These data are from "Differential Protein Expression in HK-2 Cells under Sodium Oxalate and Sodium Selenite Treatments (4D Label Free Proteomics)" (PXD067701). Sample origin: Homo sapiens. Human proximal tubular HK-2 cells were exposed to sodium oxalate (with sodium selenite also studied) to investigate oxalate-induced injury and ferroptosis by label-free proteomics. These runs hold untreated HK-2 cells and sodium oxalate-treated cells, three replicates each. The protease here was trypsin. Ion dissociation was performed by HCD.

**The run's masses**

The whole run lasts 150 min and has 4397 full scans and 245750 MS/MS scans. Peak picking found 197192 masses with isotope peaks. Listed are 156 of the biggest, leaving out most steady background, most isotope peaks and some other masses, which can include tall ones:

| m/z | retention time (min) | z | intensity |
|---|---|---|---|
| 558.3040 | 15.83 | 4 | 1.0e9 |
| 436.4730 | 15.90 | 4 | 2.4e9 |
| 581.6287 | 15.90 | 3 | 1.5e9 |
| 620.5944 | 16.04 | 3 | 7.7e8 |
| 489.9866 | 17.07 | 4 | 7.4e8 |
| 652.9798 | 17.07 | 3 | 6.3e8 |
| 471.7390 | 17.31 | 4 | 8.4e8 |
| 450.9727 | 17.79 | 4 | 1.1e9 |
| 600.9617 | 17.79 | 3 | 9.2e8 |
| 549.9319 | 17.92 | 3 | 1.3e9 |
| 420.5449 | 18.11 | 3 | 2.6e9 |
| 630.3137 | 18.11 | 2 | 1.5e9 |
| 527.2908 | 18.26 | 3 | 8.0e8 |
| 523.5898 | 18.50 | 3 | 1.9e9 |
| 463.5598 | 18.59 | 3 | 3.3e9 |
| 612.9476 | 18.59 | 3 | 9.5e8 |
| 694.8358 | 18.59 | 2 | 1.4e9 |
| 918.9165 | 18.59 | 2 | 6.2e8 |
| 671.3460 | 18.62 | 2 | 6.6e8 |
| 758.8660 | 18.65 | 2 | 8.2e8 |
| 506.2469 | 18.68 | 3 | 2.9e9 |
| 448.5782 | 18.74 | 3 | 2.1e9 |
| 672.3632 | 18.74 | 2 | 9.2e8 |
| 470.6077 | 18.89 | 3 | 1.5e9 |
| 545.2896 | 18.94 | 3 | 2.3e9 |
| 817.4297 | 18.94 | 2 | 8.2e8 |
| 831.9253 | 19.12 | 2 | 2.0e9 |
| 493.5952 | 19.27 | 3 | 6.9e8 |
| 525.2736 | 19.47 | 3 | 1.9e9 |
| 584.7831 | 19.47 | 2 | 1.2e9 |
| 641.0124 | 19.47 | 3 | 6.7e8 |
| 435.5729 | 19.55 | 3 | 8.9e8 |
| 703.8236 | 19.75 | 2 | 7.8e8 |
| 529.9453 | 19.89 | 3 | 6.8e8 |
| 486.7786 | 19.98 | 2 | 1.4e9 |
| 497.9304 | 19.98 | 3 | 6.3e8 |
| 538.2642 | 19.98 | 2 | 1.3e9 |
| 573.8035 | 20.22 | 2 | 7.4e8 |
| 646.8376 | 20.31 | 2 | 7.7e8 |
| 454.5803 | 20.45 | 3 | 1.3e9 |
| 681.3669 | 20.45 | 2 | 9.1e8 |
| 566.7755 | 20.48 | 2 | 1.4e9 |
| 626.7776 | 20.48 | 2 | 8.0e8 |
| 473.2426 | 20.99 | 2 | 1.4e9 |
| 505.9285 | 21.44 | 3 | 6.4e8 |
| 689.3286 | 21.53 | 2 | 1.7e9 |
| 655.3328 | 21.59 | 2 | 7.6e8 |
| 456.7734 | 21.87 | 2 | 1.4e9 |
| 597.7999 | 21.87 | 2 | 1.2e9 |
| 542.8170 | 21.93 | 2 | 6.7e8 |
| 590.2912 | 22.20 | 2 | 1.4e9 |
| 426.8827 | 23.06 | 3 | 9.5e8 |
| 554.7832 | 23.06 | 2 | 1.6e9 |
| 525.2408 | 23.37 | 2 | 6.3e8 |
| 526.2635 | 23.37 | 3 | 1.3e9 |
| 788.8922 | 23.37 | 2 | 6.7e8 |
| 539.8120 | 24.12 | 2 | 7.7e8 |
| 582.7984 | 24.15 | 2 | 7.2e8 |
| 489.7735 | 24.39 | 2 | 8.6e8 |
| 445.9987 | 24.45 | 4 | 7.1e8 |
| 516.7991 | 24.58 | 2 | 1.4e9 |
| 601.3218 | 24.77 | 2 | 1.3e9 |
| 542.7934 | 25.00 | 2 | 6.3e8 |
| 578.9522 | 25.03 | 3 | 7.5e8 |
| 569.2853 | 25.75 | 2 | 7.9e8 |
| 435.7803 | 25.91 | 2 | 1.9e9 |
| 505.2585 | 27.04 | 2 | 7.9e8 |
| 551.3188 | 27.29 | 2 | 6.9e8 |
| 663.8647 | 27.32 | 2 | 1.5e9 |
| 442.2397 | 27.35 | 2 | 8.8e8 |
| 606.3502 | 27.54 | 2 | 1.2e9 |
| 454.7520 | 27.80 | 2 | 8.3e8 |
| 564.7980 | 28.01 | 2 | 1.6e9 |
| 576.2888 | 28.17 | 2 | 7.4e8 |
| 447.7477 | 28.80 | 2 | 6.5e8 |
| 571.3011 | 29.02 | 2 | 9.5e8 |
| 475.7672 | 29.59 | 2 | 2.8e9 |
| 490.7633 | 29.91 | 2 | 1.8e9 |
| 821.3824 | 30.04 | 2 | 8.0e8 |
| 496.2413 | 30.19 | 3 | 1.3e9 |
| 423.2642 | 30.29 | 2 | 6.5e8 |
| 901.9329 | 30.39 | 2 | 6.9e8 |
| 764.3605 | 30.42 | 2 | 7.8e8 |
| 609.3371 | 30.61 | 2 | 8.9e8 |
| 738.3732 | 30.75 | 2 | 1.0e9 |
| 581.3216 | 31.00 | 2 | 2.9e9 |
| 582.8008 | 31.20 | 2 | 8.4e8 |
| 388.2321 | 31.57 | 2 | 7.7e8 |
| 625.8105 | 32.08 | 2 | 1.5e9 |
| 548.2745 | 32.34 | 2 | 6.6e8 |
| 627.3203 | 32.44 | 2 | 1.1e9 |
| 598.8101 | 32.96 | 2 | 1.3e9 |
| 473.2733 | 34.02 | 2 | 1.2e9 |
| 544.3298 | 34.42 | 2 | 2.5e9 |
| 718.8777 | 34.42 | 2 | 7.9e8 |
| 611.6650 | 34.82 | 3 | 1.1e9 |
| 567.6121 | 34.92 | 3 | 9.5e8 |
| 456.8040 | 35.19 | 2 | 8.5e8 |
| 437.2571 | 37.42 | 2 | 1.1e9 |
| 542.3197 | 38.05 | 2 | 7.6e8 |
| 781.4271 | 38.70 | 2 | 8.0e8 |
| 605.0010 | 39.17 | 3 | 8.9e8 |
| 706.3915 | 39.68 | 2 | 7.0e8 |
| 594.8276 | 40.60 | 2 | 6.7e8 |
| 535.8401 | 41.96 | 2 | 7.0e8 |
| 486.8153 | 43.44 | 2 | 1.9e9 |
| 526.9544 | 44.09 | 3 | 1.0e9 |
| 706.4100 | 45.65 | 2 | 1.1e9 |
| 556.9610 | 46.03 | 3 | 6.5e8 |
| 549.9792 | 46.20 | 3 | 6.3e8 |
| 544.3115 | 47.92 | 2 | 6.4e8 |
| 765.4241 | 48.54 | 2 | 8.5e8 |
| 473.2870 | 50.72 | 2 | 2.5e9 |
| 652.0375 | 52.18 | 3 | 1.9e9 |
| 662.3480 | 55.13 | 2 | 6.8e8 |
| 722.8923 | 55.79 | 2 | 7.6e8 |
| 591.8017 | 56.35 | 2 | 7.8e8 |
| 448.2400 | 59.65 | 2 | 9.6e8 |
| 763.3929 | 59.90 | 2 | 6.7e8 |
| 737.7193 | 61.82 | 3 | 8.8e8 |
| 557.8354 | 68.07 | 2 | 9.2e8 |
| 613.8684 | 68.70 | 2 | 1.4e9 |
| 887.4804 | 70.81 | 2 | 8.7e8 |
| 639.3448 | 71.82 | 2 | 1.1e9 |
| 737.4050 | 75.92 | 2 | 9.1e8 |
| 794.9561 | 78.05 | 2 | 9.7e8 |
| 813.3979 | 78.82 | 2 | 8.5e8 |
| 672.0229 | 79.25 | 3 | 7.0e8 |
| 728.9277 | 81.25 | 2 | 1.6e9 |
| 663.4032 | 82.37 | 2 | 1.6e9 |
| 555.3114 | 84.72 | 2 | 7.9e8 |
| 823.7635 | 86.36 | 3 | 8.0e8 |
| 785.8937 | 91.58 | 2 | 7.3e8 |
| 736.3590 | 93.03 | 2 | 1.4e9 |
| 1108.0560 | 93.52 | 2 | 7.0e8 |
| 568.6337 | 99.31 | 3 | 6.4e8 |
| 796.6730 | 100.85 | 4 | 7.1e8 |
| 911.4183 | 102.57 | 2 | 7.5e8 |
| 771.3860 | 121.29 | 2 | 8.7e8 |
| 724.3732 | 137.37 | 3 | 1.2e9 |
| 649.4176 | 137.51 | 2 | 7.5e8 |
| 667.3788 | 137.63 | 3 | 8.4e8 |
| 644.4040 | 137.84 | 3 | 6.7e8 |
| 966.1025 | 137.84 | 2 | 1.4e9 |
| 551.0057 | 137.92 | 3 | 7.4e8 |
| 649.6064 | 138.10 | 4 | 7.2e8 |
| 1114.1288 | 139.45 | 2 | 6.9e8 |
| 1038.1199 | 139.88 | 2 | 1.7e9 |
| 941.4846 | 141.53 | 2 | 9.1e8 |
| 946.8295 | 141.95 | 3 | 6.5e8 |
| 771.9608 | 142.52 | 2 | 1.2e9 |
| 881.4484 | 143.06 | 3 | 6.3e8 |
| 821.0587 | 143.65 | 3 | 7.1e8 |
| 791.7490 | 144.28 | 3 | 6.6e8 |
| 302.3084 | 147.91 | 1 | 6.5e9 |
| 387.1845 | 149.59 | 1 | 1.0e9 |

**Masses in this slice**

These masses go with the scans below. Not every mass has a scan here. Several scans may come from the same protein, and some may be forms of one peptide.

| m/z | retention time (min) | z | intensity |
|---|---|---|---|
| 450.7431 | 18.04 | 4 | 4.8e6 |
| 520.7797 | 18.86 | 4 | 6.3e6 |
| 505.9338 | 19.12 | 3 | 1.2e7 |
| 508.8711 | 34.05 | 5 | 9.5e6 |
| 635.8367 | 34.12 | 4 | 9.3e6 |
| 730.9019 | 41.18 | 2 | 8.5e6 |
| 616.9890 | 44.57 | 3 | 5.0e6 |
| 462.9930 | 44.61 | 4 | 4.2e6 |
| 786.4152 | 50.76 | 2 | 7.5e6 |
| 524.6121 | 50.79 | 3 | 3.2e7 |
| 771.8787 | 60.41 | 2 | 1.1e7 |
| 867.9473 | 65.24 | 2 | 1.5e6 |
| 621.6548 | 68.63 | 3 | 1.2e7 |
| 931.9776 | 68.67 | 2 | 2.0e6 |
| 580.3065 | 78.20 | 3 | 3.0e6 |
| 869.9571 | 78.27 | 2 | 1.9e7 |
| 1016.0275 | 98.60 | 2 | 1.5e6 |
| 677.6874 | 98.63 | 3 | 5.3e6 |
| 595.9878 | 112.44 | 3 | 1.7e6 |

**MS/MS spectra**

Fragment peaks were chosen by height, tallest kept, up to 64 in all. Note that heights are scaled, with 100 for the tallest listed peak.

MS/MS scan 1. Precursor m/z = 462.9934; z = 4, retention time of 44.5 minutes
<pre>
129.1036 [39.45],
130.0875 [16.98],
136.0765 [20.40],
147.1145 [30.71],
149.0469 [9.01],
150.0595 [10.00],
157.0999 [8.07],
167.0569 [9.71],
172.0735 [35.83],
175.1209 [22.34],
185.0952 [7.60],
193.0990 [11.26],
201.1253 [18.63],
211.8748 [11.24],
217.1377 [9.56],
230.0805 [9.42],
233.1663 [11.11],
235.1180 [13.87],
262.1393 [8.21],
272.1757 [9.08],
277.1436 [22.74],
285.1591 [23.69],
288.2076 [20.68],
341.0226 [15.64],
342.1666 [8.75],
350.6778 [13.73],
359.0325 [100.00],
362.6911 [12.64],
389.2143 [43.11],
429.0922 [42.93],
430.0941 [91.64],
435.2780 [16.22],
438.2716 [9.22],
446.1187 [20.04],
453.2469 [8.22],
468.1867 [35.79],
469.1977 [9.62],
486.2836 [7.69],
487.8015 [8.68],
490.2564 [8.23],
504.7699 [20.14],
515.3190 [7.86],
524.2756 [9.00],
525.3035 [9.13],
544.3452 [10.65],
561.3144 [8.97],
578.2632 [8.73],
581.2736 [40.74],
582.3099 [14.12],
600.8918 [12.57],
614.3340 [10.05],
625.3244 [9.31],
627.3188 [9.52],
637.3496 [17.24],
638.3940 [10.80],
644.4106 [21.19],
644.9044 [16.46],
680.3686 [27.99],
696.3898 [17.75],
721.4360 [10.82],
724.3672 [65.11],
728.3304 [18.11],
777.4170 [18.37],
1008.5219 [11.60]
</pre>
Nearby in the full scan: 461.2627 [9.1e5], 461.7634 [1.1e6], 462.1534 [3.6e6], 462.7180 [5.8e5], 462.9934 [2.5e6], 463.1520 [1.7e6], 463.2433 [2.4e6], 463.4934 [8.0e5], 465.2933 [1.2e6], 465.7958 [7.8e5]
Fragment matches: y1-H2O+ (129.1036), y1-NH3+ (130.0875), y1+ (147.1145), y2+ (262.1393), internal-IGN (285.1591), y6++ (362.6911), b4+ (468.1867), y4+ (490.2564), y9++ (504.7699), y10++ (561.3144), internal-PHEVD (578.2632), b5+ (581.2736), y5+ (627.3188), y6+ (724.3672), b6+ (728.3304), y9+ (1008.5219)
Peptide: DSHQLFIGNLPHEVDK
Estimated probability: 99%
Protein: Ras GTPase-activating protein-binding protein 1 (G3BP1, Q13283)

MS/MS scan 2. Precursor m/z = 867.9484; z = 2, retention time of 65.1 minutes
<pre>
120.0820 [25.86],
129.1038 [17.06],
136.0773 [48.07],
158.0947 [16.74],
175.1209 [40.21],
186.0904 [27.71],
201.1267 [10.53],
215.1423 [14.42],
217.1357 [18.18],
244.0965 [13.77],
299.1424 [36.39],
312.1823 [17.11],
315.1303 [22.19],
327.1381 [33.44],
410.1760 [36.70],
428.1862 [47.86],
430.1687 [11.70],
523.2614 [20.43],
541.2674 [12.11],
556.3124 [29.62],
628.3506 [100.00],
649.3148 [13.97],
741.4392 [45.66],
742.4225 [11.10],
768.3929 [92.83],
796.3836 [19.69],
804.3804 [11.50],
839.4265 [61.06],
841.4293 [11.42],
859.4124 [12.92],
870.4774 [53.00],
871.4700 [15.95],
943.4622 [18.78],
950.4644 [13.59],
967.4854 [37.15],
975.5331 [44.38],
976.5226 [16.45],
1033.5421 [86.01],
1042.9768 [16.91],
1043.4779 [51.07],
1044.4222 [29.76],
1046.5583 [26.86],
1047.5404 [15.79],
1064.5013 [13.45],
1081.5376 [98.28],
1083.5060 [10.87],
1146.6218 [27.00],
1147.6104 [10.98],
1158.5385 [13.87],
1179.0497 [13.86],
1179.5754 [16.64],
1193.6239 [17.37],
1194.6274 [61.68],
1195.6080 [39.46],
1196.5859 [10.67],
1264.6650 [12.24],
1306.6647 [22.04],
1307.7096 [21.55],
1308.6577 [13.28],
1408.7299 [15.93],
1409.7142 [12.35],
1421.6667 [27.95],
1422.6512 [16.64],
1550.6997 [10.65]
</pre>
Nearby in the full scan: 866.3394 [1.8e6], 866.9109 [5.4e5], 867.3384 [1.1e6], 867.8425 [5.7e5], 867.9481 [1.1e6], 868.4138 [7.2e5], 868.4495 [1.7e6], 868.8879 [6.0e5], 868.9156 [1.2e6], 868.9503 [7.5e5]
Fragment matches: immonium Y (136.0773), y1-NH3+ (158.0947), y1+ (175.1209), internal-TL (215.1423), a2+ (299.1424), y2+ (312.1823), b2+ (327.1381), b3-H2O+ (410.1760), b3+ (428.1862), b4-H2O+ (523.2614), b4+ (541.2674), y4+ (556.3124), b6+ (768.3929), y7+ (839.4265), precursor-NH3++ (859.4124), b8-NH3+ (950.4644), b8+ (967.4854), b9-H2O+ (1046.5583), b9-NH3+ (1047.5404), y9-NH3+ (1064.5013), y9+ (1081.5376), b10+ (1179.5754), y10+ (1194.6274), y11+ (1307.7096), y12+ (1408.7299)
Peptide: YYTLLNQAPDMLHR
Estimated probability: 99%
Protein: Ras GTPase-activating protein-binding protein 1 (G3BP1, Q13283)

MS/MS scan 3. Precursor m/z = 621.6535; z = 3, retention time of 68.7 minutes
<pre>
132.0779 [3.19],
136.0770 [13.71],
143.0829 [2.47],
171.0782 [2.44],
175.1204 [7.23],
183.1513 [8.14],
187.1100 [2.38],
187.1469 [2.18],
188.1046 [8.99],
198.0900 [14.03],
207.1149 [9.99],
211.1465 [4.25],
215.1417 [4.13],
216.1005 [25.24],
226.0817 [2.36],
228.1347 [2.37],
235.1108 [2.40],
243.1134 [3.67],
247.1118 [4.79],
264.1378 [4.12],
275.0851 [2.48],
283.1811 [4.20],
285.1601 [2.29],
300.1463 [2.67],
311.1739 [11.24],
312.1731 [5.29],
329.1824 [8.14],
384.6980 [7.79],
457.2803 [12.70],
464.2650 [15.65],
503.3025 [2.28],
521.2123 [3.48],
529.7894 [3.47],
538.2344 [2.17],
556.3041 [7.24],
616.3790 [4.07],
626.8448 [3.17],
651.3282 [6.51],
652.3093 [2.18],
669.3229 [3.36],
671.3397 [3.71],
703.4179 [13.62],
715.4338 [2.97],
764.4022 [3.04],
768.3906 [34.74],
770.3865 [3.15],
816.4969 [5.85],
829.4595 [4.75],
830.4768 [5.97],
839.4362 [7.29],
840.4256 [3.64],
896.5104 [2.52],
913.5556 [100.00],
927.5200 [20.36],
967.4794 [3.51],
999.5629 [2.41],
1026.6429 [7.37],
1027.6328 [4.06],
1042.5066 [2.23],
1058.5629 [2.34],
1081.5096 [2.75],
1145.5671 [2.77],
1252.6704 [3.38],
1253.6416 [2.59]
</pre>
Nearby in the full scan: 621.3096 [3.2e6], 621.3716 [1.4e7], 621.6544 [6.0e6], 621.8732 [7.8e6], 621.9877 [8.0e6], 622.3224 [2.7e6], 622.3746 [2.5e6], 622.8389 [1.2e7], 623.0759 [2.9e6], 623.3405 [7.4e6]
Compared with scan 2, the neutral mass is about 128.06 Da heavier. Recurring here: that scan's y1+, y2+ and y4+. Shifted by that mass: that scan's b4+ to 669.3229 (b5+ here), y7+ to 967.4794 (y8+ here).
Fragment matches: immonium Y (136.0770), y1+ (175.1204), a2+ (264.1378), y2+ (312.1731), y6++ (384.6980), b4-H2O+ (538.2344), y4+ (556.3041), b5-NH3+ (652.3093), b5+ (669.3229), y5+ (671.3397), b6-H2O+ (764.4022), y6+ (768.3906), y8+ (967.4794), y9+ (1081.5096)
Peptide: QYYTLLNQAPDMLHR
Estimated probability: 99%
Protein: Ras GTPase-activating protein-binding protein 1 (G3BP1, Q13283)

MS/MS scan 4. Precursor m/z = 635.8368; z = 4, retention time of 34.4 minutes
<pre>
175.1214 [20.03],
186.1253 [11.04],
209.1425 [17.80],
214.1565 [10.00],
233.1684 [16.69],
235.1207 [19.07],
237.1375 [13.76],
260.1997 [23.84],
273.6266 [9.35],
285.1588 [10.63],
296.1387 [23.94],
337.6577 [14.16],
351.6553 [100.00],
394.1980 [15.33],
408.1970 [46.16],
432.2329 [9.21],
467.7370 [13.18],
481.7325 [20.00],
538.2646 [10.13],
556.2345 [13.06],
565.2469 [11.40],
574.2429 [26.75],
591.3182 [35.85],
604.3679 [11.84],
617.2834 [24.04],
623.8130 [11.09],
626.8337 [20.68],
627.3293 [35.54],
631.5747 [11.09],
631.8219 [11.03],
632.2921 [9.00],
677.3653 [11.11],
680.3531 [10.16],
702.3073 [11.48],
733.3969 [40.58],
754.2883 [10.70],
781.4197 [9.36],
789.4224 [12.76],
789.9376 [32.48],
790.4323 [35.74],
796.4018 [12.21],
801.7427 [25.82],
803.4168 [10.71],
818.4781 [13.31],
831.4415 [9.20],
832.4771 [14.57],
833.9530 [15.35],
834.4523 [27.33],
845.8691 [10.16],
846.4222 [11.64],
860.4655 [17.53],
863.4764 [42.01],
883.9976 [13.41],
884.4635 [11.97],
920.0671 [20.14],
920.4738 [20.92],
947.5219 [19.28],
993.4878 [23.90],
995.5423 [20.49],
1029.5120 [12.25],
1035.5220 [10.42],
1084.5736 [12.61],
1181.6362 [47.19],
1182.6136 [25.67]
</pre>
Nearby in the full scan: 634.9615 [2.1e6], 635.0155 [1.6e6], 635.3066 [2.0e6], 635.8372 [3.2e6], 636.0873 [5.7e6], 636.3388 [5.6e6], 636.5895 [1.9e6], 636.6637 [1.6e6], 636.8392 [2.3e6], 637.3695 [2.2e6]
Fragment matches: b2+ (235.1207), y2+ (260.1997), internal-IGN (285.1588), b6++ (351.6553), b7++ (408.1970), y11+++ (432.2329), b8++ (481.7325), b9++ (538.2646), b5-H2O+ (556.2345), internal-PDSHQ (565.2469), b5+ (574.2429), y10++ (591.3182), y5+ (604.3679), b11++ (623.8130), precursor-NH3++++ (631.5747), precursor-NH3++++ 13C (631.8219), b12++ (680.3531), b6+ (702.3073), y13++ (733.3969), y14-NH3++ (781.4197), y14++ (789.9376), y14++ 13C (790.4323), y21+++ (801.7427), y7+ (818.4781), y15++ (863.4764), y8+ (947.5219), y9+ (1084.5736), y10+ (1181.6362)
Peptide: HPDSHQLFIGNLPHEVDKSELK
Estimated probability: 99%
Protein: Ras GTPase-activating protein-binding protein 1 (G3BP1, Q13283)

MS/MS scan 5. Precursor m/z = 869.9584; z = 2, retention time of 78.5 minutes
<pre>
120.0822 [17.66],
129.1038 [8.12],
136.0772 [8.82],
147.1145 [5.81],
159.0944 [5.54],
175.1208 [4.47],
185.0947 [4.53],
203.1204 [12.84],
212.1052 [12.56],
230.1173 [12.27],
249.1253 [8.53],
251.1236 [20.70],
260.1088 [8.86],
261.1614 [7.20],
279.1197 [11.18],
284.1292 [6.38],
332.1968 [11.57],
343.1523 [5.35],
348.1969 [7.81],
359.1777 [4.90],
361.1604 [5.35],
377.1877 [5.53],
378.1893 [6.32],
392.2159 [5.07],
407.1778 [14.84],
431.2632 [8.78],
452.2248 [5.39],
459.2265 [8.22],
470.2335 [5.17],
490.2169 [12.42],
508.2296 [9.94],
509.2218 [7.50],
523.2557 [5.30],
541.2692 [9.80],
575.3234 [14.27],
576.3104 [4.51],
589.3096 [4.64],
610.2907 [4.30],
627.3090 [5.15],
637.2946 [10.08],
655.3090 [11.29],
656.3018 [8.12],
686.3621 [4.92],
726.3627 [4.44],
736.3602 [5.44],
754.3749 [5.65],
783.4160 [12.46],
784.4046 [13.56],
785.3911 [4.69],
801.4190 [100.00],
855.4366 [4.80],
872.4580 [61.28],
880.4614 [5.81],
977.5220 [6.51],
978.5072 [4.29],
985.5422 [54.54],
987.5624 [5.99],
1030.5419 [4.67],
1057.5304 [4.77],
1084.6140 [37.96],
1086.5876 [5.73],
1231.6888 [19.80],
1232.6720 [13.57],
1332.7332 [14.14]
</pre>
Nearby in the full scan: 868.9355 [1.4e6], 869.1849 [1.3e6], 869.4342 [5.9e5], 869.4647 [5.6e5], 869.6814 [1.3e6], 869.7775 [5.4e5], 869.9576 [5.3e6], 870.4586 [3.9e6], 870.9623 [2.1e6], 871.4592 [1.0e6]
Fragment matches: immonium F (120.0822), y1-H2O+ (129.1038), y1+ (147.1145), internal-QT-H2O (212.1052), internal-QT (230.1173), internal-TF (249.1253), a2+ (251.1236), internal-MQ (260.1088), y2+ (261.1614), b2+ (279.1197), internal-PEG (284.1292), y3+ (332.1968), internal-TFV (348.1969), internal-QTF-H2O (359.1777), internal-MQT (361.1604), internal-QTF (377.1877), b3+ (407.1778), y4+ (431.2632), internal-PEGSV (470.2335), b4-H2O+ (490.2169), b4+ (508.2296), internal-PEGSVA (541.2692), y6+ (575.3234), b5-H2O+ (637.2946), y7-H2O+ (686.3621), b6-H2O+ (736.3602), b6+ (754.3749), y8-H2O+ (783.4160), y8+ (801.4190), y9-NH3+ (855.4366), y9+ (872.4580), y10+ (985.5422), y11+ (1084.6140), y12+ (1231.6888), y13+ (1332.7332)
Peptide: FMQTFVLAPEGSVANK
Estimated probability: 99%
Protein: Ras GTPase-activating protein-binding protein 1 (G3BP1, Q13283)

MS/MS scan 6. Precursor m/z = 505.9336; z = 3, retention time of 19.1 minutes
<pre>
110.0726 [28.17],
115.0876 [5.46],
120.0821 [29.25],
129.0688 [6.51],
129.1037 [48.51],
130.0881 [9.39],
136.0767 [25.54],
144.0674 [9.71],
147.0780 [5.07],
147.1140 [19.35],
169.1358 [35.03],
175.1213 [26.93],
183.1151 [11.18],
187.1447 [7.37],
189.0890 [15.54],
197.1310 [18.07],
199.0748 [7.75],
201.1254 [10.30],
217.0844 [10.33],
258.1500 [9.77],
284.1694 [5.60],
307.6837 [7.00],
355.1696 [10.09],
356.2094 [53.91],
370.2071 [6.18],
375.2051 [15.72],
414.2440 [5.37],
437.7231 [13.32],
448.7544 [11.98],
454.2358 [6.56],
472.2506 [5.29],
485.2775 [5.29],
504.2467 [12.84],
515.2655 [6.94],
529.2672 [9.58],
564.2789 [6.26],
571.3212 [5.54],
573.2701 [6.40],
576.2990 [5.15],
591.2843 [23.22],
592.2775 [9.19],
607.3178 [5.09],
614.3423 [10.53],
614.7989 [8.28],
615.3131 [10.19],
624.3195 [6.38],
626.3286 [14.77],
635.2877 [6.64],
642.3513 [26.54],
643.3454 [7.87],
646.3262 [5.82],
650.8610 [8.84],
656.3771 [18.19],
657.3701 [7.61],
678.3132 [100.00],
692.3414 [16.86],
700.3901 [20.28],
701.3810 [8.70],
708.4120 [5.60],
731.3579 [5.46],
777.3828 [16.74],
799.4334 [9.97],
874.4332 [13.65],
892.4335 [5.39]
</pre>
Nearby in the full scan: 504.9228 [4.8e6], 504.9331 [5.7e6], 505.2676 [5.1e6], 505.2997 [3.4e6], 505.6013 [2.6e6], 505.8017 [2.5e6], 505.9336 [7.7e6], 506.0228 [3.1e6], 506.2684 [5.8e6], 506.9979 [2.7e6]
Fragment matches: y1+ (175.1213), a2+ (201.1254), b7++ (370.2071), y3+ (375.2051), y8++ (437.7231), b4-H2O+ (454.2358), b4+ (472.2506), y4+ (504.2467), b5+ (529.2672), y5-H2O+ (573.2701), y5+ (591.2843), b6+ (642.3513), y6+ (678.3132), y7+ (777.3828), y8+ (874.4332)
Peptide: LDKDGIPVSSEAER
Estimated probability: 99%
Protein: Endoplasmic reticulum-Golgi intermediate compartment protein 3 (ERGIC3, Q9Y282)

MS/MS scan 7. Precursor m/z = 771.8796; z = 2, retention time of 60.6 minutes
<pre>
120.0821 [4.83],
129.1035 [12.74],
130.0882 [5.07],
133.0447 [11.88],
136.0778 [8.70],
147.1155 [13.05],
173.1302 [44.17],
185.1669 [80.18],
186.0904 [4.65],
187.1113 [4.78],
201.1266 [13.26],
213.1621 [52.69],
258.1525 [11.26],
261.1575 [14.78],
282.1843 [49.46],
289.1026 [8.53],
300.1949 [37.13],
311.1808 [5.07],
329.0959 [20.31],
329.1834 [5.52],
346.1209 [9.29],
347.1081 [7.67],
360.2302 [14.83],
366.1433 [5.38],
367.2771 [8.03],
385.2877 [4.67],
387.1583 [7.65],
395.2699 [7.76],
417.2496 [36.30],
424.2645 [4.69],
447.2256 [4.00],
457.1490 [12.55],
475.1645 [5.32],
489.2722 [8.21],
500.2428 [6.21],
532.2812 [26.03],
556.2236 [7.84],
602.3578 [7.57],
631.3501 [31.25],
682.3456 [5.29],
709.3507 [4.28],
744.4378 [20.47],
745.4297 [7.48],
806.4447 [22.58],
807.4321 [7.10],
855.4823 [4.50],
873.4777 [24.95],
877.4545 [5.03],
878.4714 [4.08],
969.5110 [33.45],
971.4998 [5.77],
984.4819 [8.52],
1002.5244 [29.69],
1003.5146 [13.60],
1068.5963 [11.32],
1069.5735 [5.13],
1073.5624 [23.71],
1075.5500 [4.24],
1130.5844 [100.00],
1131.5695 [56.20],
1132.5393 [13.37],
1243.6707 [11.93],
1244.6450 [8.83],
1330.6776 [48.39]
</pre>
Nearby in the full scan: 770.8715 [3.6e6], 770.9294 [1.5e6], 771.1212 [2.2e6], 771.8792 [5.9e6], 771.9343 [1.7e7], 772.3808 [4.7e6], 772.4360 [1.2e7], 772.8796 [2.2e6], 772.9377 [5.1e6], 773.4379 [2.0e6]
Fragment matches: immonium F (120.0821), y1-H2O+ (129.1035), y1-NH3+ (130.0882), immonium C(cam) (133.0447), immonium Y (136.0778), y1+ (147.1155), y2+ (261.1575), b3-H2O+ (329.0959), b3+ (347.1081), y3+ (360.2302), b4-H2O+ (457.1490), b4+ (475.1645), y4+ (489.2722), b5-H2O+ (556.2236), y5+ (602.3578), y7+ (806.4447), y8+ (969.5110), y9+ (1068.5963)
Peptide: EGC(cam)QVYGFLEVNK
Estimated probability: 99%
Protein: Endoplasmic reticulum-Golgi intermediate compartment protein 3 (ERGIC3, Q9Y282)

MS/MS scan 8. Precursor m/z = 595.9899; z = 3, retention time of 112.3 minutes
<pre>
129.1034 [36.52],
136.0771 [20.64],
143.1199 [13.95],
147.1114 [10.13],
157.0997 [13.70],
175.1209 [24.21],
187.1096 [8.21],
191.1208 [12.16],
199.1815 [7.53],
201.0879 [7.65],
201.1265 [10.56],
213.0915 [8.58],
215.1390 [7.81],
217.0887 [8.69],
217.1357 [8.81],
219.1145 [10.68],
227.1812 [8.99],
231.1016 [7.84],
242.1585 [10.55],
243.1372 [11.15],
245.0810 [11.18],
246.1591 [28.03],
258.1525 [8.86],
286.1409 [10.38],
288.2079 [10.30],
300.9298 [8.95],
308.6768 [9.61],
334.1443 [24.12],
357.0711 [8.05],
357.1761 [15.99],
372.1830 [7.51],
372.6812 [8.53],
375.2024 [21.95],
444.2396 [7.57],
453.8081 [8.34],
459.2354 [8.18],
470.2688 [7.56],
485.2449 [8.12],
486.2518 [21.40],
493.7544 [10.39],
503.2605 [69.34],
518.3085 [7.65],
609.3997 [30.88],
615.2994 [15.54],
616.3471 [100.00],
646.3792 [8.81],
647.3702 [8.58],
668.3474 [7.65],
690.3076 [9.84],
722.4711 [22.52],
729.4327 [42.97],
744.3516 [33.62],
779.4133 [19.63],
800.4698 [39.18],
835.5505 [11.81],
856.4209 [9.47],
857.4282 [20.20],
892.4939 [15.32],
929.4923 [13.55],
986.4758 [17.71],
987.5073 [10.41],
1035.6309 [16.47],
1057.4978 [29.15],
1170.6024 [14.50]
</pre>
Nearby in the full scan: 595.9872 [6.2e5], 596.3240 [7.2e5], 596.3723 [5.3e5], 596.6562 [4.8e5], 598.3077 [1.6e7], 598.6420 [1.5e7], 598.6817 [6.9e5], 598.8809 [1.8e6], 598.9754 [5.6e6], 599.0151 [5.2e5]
Fragment matches: y1+ (175.1209), internal-EA (201.0879), internal-IE-CO (215.1390), internal-IE (243.1372), b2+ (245.0810), y2+ (246.1591), y5++ (308.6768), internal-IEE (372.1830), b6++ (372.6812), y3+ (375.2024), y4-H2O+ (485.2449), b4+ (486.2518), y4+ (503.2605), b5+ (615.2994), y5+ (616.3471), y6+ (729.4327), b6+ (744.3516), y7+ (800.4698), b7+ (857.4282), b8+ (986.4758), b9+ (1057.4978), b10+ (1170.6024)
Peptide: DEKIEELEALLQEAR
Estimated probability: 99%
Protein: Kinesin-like protein KIF20A (KIF20A, O95235)

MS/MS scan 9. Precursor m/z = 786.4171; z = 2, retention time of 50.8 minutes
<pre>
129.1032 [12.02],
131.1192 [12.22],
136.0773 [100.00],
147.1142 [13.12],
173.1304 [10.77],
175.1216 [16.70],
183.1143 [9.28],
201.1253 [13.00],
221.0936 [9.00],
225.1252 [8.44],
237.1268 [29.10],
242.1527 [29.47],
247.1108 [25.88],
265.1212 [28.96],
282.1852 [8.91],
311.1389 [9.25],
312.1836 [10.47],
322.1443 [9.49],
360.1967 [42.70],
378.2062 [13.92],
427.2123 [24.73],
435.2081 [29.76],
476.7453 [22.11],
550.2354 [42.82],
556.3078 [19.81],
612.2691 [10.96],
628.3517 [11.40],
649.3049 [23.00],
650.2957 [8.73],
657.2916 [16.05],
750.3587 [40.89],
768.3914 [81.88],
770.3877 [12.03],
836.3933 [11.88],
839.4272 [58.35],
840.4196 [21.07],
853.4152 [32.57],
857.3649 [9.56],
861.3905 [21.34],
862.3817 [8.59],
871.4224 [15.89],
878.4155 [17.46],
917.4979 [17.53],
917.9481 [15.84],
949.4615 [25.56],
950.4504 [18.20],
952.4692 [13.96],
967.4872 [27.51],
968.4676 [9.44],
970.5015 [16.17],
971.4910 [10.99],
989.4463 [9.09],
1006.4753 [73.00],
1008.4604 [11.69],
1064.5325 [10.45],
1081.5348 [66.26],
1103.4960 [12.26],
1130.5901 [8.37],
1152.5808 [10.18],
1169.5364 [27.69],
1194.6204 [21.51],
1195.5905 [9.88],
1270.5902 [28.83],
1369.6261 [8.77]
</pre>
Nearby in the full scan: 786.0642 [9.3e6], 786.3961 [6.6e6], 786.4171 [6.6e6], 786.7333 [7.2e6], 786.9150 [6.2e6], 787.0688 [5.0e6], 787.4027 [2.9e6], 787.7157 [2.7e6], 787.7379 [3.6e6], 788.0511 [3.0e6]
Compared with scan 2, this peptide measures about 163.06 Da lighter. Shared peaks include that scan's y1+, y2+, y4+, y7+, y9+ and y10+. Moved by the same mass: scan 2's b3+ to 265.1212 (b2+ here), b4+ to 378.2062 (b3+ here).
Fragment matches: immonium Y (136.0773), y1+ (175.1216), a2+ (237.1268), b2-H2O+ (247.1108), b2+ (265.1212), y2+ (312.1836), b3-H2O+ (360.1967), b3+ (378.2062), y4+ (556.3078), y6+ (768.3914), y7+ (839.4272), y8+ (967.4872), y9+ (1081.5348), y10+ (1194.6204)
Peptide: YTLLNQAPDMLHR
Estimated probability: 99%
Protein: Ras GTPase-activating protein-binding protein 1 (G3BP1, Q13283)

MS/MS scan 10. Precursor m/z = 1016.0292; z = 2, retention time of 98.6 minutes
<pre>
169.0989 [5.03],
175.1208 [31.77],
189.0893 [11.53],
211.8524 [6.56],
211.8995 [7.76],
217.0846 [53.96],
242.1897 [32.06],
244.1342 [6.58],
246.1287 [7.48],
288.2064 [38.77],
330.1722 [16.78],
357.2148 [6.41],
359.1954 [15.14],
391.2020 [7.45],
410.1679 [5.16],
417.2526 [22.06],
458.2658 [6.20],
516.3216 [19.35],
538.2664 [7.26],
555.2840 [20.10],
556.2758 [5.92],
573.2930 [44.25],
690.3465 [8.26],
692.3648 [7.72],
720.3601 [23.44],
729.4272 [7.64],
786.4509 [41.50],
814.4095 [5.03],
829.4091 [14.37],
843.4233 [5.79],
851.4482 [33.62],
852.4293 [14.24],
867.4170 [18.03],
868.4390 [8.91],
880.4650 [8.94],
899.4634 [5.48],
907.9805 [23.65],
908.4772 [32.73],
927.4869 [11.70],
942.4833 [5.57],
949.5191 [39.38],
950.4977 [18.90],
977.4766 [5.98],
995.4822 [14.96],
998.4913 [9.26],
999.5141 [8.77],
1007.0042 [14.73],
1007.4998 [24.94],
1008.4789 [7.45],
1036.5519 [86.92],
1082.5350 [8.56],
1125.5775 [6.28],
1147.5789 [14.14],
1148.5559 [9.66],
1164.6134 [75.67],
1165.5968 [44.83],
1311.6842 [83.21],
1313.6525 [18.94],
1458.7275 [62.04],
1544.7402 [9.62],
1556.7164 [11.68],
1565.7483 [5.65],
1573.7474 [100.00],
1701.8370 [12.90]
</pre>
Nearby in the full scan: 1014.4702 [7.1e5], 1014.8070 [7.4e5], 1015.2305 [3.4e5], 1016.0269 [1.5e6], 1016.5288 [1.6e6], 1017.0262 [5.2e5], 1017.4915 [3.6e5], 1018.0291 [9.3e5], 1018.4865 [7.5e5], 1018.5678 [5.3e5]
Fragment matches: y1+ (175.1208), a2+ (189.0893), b2+ (217.0846), internal-LK (242.1897), y2+ (288.2064), b3+ (330.1722), internal-LKD (357.2148), internal-KDF (391.2020), y3+ (417.2526), b4+ (458.2658), y4+ (516.3216), b5-H2O+ (555.2840), b5-NH3+ (556.2758), b5+ (573.2930), a6+ (692.3648), b6+ (720.3601), y6+ (729.4272), y7+ (786.4509), y14++ (851.4482), b7+ (867.4170), y15-NH3++ (899.4634), y15++ (907.9805), y15++ 13C (908.4772), y8+ (949.5191), b8-H2O+ (977.4766), b8+ (995.4822), precursor-H2O++ (1007.0042), precursor-NH3++ (1007.4998), y9+ (1036.5519), b9+ (1082.5350), y10-NH3+ (1147.5789), y10+ (1164.6134), y11+ (1311.6842), y12+ (1458.7275), y13-NH3+ (1556.7164), y13+ (1573.7474), y14+ (1701.8370)
Peptide: SELKDFFQSYGNVVELR
Estimated probability: 99%
Protein: Ras GTPase-activating protein-binding protein 1 (G3BP1, Q13283)

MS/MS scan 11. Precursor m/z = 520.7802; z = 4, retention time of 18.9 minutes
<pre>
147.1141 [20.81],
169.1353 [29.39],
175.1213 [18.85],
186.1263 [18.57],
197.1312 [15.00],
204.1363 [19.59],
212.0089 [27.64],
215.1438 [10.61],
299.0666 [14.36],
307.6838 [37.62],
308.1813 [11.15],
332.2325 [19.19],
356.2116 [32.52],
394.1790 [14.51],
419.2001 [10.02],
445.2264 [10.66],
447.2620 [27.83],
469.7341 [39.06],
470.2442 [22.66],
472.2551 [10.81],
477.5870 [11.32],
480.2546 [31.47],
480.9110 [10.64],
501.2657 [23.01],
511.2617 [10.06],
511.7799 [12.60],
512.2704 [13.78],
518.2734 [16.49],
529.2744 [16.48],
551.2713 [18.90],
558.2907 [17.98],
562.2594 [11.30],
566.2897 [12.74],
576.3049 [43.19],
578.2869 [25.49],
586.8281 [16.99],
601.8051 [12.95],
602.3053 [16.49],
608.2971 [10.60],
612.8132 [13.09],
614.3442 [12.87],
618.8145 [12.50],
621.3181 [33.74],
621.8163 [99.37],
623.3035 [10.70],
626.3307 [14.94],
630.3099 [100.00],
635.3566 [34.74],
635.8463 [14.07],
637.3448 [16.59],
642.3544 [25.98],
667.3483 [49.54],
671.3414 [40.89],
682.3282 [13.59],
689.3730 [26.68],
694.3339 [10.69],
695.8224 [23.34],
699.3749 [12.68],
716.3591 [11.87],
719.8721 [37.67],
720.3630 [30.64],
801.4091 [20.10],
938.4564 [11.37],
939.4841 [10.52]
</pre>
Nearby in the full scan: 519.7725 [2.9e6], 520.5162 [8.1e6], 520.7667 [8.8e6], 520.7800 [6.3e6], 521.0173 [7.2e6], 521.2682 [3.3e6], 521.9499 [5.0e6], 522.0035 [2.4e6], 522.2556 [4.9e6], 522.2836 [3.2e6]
Relative to scan 6, this peptide measures about 564.31 Da heavier. Shared peaks include scan 6's b5+ and b6+. Moved by the same mass, divided by the ion's charge: scan 6's y8++ to 719.8721 (y13++ here).
Fragment matches: y1+ (147.1141), y2-H2O+ (186.1263), y2+ (204.1363), y13+++ (480.2546), b5-H2O+ (511.2617), b5+ (529.2744), y5-NH3+ (566.2897), y10++ (578.2869), y11-H2O++ (612.8132), y11++ (621.8163), b17+++ (626.3307), b6+ (642.3544), b13++ (671.3414), y13++ (719.8721), y8+ (939.4841)
Peptide: LDKDGIPVSSEAERHELGK
Estimated probability: 90%
Protein: Endoplasmic reticulum-Golgi intermediate compartment protein 3 (ERGIC3, Q9Y282)
Looks chimeric with: RGQTC(cam)VVHYTGMLEDGKK [z=4] - y3+ (332.2325), y4+ (447.2620), y5+ (576.3049), b7+ (801.4091)

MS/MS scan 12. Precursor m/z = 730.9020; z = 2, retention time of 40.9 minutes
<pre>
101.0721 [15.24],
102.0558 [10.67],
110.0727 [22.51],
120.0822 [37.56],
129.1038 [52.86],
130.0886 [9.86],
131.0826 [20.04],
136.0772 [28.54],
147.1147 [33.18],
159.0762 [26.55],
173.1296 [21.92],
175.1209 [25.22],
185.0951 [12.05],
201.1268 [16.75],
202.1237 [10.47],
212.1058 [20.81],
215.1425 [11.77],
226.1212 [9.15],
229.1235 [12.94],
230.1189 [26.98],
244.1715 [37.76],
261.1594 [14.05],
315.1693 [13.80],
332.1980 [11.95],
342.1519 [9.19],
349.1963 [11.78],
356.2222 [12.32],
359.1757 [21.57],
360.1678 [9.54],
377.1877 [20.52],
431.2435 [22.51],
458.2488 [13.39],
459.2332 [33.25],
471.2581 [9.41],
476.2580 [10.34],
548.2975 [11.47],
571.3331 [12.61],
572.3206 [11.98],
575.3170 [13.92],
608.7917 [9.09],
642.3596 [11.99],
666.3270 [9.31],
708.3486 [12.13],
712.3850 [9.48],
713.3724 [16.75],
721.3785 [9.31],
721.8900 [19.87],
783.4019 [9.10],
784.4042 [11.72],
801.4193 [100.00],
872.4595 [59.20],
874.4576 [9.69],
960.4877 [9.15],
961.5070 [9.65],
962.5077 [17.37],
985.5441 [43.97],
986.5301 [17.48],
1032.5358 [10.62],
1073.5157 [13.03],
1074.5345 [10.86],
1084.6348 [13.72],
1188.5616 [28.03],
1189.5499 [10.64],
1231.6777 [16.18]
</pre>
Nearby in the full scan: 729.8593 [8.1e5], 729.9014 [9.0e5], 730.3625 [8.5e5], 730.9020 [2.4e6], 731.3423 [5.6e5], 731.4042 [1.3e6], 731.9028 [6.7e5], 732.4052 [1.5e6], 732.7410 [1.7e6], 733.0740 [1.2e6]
Compared with scan 5, the neutral mass is about 278.11 Da lighter. Recurring here: scan 5's y1+, y2+, y3+, y6+, y8+, y9+, y10+ and y12+. Moved by the same mass: that scan's b4+ to 230.1189 (b2+ here), b6+ to 476.2580 (b4+ here).
Fragment matches: a1+ (101.0721), immonium E (102.0558), immonium F (120.0822), y1-H2O+ (129.1038), y1-NH3+ (130.0886), y1+ (147.1147), a2+ (202.1237), b2-H2O+ (212.1058), b2+ (230.1189), y2+ (261.1594), y3-NH3+ (315.1693), y3+ (332.1980), a3+ (349.1963), b3-H2O+ (359.1757), b3+ (377.1877), b4-H2O+ (458.2488), b4-NH3+ (459.2332), b4+ (476.2580), b5-H2O+ (571.3331), b5-NH3+ (572.3206), y6+ (575.3170), precursor-H2O++ (721.8900), y8-H2O+ (783.4019), y8-NH3+ (784.4042), y8+ (801.4193), y9+ (872.4595), y10+ (985.5441), y12+ (1231.6777)
Peptide: QTFVLAPEGSVANK
Estimated probability: 99%
Protein: Ras GTPase-activating protein-binding protein 1 (G3BP1, Q13283)

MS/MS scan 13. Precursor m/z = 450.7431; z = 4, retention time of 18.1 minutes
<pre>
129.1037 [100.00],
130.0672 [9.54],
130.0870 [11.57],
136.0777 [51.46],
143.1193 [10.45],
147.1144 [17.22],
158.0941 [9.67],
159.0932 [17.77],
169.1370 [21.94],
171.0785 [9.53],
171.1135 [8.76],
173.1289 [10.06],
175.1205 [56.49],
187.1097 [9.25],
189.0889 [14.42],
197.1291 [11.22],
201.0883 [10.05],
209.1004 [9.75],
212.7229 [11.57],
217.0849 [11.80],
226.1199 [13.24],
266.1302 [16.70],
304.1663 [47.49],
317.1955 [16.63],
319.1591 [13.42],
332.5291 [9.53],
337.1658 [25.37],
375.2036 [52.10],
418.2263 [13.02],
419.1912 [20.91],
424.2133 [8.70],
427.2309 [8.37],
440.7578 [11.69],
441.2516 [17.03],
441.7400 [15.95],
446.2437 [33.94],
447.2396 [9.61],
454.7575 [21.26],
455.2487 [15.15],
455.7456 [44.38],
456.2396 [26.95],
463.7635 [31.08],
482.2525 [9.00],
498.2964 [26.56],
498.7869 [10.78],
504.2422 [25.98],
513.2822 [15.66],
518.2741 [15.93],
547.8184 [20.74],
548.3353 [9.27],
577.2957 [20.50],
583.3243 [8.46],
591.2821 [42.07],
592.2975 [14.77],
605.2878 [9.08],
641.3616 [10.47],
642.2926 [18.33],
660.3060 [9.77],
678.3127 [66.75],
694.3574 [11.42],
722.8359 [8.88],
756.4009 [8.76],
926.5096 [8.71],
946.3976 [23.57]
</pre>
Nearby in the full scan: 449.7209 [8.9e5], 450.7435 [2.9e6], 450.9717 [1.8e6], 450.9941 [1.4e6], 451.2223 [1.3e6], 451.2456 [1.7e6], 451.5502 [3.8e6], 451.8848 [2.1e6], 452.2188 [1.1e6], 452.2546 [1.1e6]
Compared with scan 6, this peptide measures about 284.16 Da heavier. Recurring here: that scan's y1+, y3+, y4+, y5+ and y6+. Moved by the same mass: scan 6's b4+ to 756.4009 (b6+ here), b6+ to 926.5096 (b8+ here).
Fragment matches: y1-NH3+ (158.0941), y1+ (175.1205), y2+ (304.1663), y3+ (375.2036), precursor-H2O++++ (446.2437), b8-H2O++ (454.7575), b8-NH3++ (455.2487), b8++ (463.7635), y4+ (504.2422), b4+ (513.2822), y5+ (591.2821), b5+ (641.3616), y6-H2O+ (660.3060), y6+ (678.3127), b6+ (756.4009), b8+ (926.5096)
Peptide: QRLDKDGIPVSSEAER
Estimated probability: 99%
Protein: Endoplasmic reticulum-Golgi intermediate compartment protein 3 (ERGIC3, Q9Y282)

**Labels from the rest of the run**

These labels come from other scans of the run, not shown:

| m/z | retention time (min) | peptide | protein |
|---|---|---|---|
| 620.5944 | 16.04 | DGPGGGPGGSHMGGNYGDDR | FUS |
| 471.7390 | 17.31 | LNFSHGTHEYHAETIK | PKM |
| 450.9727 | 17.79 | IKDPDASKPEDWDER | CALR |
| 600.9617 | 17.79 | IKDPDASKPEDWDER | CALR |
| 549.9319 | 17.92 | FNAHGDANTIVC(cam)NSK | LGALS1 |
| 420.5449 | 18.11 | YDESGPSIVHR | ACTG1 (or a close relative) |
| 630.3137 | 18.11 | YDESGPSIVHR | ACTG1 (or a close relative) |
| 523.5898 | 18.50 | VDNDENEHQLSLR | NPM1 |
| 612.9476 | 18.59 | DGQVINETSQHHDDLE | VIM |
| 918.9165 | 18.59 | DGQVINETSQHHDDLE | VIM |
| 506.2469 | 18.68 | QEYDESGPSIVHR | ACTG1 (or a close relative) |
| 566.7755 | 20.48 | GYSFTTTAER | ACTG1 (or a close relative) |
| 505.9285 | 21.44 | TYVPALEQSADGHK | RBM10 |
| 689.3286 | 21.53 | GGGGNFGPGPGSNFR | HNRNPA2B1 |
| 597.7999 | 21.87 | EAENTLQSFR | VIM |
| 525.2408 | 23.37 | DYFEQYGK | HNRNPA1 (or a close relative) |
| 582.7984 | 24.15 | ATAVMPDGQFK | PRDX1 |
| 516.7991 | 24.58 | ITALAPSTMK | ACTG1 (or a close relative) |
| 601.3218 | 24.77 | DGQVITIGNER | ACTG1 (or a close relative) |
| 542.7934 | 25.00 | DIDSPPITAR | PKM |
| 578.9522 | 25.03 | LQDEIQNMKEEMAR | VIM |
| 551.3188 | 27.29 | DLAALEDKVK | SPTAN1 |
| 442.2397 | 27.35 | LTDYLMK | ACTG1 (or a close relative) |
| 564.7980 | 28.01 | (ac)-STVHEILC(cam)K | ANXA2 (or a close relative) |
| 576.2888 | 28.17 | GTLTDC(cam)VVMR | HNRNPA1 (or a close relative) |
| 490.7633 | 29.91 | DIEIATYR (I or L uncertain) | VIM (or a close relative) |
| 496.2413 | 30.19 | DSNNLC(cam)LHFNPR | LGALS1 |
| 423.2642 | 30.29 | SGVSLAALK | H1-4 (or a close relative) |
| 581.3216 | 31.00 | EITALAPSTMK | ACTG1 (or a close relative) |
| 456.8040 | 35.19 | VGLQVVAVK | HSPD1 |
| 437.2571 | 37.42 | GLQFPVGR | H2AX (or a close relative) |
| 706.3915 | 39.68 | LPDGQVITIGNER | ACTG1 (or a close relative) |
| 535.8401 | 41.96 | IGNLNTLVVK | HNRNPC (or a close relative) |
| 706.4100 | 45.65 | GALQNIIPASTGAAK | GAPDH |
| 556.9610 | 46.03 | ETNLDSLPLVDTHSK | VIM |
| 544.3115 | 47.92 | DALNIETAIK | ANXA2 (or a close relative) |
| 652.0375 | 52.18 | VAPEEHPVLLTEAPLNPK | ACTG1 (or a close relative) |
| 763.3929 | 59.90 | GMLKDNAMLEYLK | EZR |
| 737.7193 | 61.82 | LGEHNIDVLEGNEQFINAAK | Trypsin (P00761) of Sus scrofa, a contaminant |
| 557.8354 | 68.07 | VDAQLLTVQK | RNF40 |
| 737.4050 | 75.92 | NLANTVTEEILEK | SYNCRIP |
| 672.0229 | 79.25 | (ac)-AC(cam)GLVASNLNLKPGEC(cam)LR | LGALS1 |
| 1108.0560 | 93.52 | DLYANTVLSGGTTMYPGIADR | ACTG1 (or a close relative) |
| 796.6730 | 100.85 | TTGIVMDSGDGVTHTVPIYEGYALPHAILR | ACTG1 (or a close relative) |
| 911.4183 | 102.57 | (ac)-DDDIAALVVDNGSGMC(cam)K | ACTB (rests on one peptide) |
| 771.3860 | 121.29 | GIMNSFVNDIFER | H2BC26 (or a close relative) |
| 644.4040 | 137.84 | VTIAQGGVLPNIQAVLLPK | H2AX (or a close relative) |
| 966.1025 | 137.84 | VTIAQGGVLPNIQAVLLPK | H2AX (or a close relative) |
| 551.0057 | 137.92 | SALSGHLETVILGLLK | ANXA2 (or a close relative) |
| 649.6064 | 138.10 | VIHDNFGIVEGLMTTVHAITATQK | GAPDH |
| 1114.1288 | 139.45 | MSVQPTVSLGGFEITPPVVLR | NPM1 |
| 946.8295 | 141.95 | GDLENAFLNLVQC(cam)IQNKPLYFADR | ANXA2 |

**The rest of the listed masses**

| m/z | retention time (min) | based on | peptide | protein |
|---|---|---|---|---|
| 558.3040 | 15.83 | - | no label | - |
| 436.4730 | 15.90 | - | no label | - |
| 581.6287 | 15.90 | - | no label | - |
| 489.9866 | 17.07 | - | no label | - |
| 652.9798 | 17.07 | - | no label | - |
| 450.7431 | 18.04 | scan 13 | QRLDKDGIPVSSEAER | ERGIC3 |
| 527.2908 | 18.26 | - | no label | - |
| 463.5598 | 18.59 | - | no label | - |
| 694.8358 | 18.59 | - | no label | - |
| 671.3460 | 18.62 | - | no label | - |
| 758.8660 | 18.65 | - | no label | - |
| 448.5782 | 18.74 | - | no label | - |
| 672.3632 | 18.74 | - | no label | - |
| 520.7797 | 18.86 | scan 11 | LDKDGIPVSSEAERHELGK | ERGIC3 |
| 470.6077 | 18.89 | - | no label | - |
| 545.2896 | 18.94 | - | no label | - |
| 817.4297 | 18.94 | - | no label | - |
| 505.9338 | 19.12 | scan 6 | LDKDGIPVSSEAER | ERGIC3 |
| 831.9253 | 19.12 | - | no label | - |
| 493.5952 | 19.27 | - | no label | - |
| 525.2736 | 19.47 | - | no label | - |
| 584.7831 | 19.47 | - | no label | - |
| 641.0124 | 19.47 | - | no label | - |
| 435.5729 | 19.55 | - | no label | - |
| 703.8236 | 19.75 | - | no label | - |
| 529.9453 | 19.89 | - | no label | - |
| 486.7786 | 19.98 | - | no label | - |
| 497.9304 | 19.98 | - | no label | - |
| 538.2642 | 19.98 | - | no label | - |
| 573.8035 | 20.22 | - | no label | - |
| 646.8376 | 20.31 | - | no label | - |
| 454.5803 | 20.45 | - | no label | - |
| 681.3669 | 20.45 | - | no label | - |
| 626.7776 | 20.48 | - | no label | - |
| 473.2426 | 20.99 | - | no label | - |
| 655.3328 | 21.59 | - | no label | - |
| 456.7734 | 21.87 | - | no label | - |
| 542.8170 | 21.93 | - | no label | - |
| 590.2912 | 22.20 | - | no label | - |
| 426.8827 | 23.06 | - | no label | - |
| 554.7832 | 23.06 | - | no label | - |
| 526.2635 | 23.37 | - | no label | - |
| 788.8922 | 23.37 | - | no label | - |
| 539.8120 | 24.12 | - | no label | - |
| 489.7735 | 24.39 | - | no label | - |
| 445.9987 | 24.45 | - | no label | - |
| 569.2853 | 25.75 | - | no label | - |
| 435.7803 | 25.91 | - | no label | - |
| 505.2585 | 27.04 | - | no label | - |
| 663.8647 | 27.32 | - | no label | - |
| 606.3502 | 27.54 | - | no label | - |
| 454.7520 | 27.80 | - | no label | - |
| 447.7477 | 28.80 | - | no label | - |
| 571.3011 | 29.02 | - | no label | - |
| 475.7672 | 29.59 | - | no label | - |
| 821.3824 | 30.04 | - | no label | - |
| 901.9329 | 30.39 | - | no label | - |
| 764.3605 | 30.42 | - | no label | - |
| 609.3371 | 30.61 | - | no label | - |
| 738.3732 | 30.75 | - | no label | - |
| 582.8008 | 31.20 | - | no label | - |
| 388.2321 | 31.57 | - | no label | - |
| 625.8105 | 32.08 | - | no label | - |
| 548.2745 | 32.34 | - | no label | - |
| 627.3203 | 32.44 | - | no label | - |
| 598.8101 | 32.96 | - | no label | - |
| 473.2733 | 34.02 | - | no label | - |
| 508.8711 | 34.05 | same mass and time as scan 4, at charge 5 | HPDSHQLFIGNLPHEVDKSELK | G3BP1 |
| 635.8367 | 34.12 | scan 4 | HPDSHQLFIGNLPHEVDKSELK | G3BP1 |
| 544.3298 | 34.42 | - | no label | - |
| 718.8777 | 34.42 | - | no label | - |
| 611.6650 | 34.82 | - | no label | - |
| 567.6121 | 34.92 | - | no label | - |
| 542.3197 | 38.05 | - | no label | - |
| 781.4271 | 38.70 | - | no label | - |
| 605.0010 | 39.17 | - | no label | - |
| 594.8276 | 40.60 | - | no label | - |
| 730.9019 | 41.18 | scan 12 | QTFVLAPEGSVANK | G3BP1 |
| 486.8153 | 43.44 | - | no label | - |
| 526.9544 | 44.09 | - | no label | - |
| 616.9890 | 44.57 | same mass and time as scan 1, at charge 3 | DSHQLFIGNLPHEVDK | G3BP1 |
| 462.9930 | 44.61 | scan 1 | DSHQLFIGNLPHEVDK | G3BP1 |
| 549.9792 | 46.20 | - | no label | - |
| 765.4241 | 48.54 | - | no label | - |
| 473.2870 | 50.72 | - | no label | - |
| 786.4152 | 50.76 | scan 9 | YTLLNQAPDMLHR | G3BP1 |
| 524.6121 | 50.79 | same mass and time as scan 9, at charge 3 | YTLLNQAPDMLHR | G3BP1 |
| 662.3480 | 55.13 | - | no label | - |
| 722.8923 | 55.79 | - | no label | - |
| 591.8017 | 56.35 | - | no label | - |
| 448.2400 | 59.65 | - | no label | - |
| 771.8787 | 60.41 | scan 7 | EGC(cam)QVYGFLEVNK | ERGIC3 |
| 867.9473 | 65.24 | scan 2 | YYTLLNQAPDMLHR | G3BP1 |
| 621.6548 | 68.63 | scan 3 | QYYTLLNQAPDMLHR | G3BP1 |
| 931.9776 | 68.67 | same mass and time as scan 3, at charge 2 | QYYTLLNQAPDMLHR | G3BP1 |
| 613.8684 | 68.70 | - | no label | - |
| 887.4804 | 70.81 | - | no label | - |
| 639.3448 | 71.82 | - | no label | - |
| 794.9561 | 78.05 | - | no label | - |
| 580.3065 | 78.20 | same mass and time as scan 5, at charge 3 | FMQTFVLAPEGSVANK | G3BP1 |
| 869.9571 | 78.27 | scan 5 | FMQTFVLAPEGSVANK | G3BP1 |
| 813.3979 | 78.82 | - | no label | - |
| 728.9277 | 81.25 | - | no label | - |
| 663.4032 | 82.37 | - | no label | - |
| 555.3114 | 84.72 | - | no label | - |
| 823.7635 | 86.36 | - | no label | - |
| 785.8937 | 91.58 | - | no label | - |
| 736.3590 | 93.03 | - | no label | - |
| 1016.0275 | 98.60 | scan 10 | SELKDFFQSYGNVVELR | G3BP1 |
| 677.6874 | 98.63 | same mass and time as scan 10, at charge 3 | SELKDFFQSYGNVVELR | G3BP1 |
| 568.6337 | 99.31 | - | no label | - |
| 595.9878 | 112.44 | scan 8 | DEKIEELEALLQEAR | KIF20A |
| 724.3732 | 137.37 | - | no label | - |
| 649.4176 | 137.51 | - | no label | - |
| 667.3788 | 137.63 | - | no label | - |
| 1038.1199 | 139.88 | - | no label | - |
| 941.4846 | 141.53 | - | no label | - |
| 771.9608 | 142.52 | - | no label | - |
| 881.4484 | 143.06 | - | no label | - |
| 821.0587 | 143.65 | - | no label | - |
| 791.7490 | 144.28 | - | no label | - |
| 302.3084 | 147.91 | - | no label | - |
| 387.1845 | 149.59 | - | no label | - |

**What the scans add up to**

- Scans 1, 2, 3, 4, 5, 9, 10 and 12: 8 peptides of Ras GTPase-activating protein-binding protein 1 (G3BP1, Q13283). These scans cover residues 18-32, 108-123 and 336-370 of its 466 residues.
- Scans 6, 7, 11 and 13: 4 peptides of Endoplasmic reticulum-Golgi intermediate compartment protein 3 (ERGIC3, Q9Y282). These scans cover residues 106-126 and 197-209 of its 383 residues.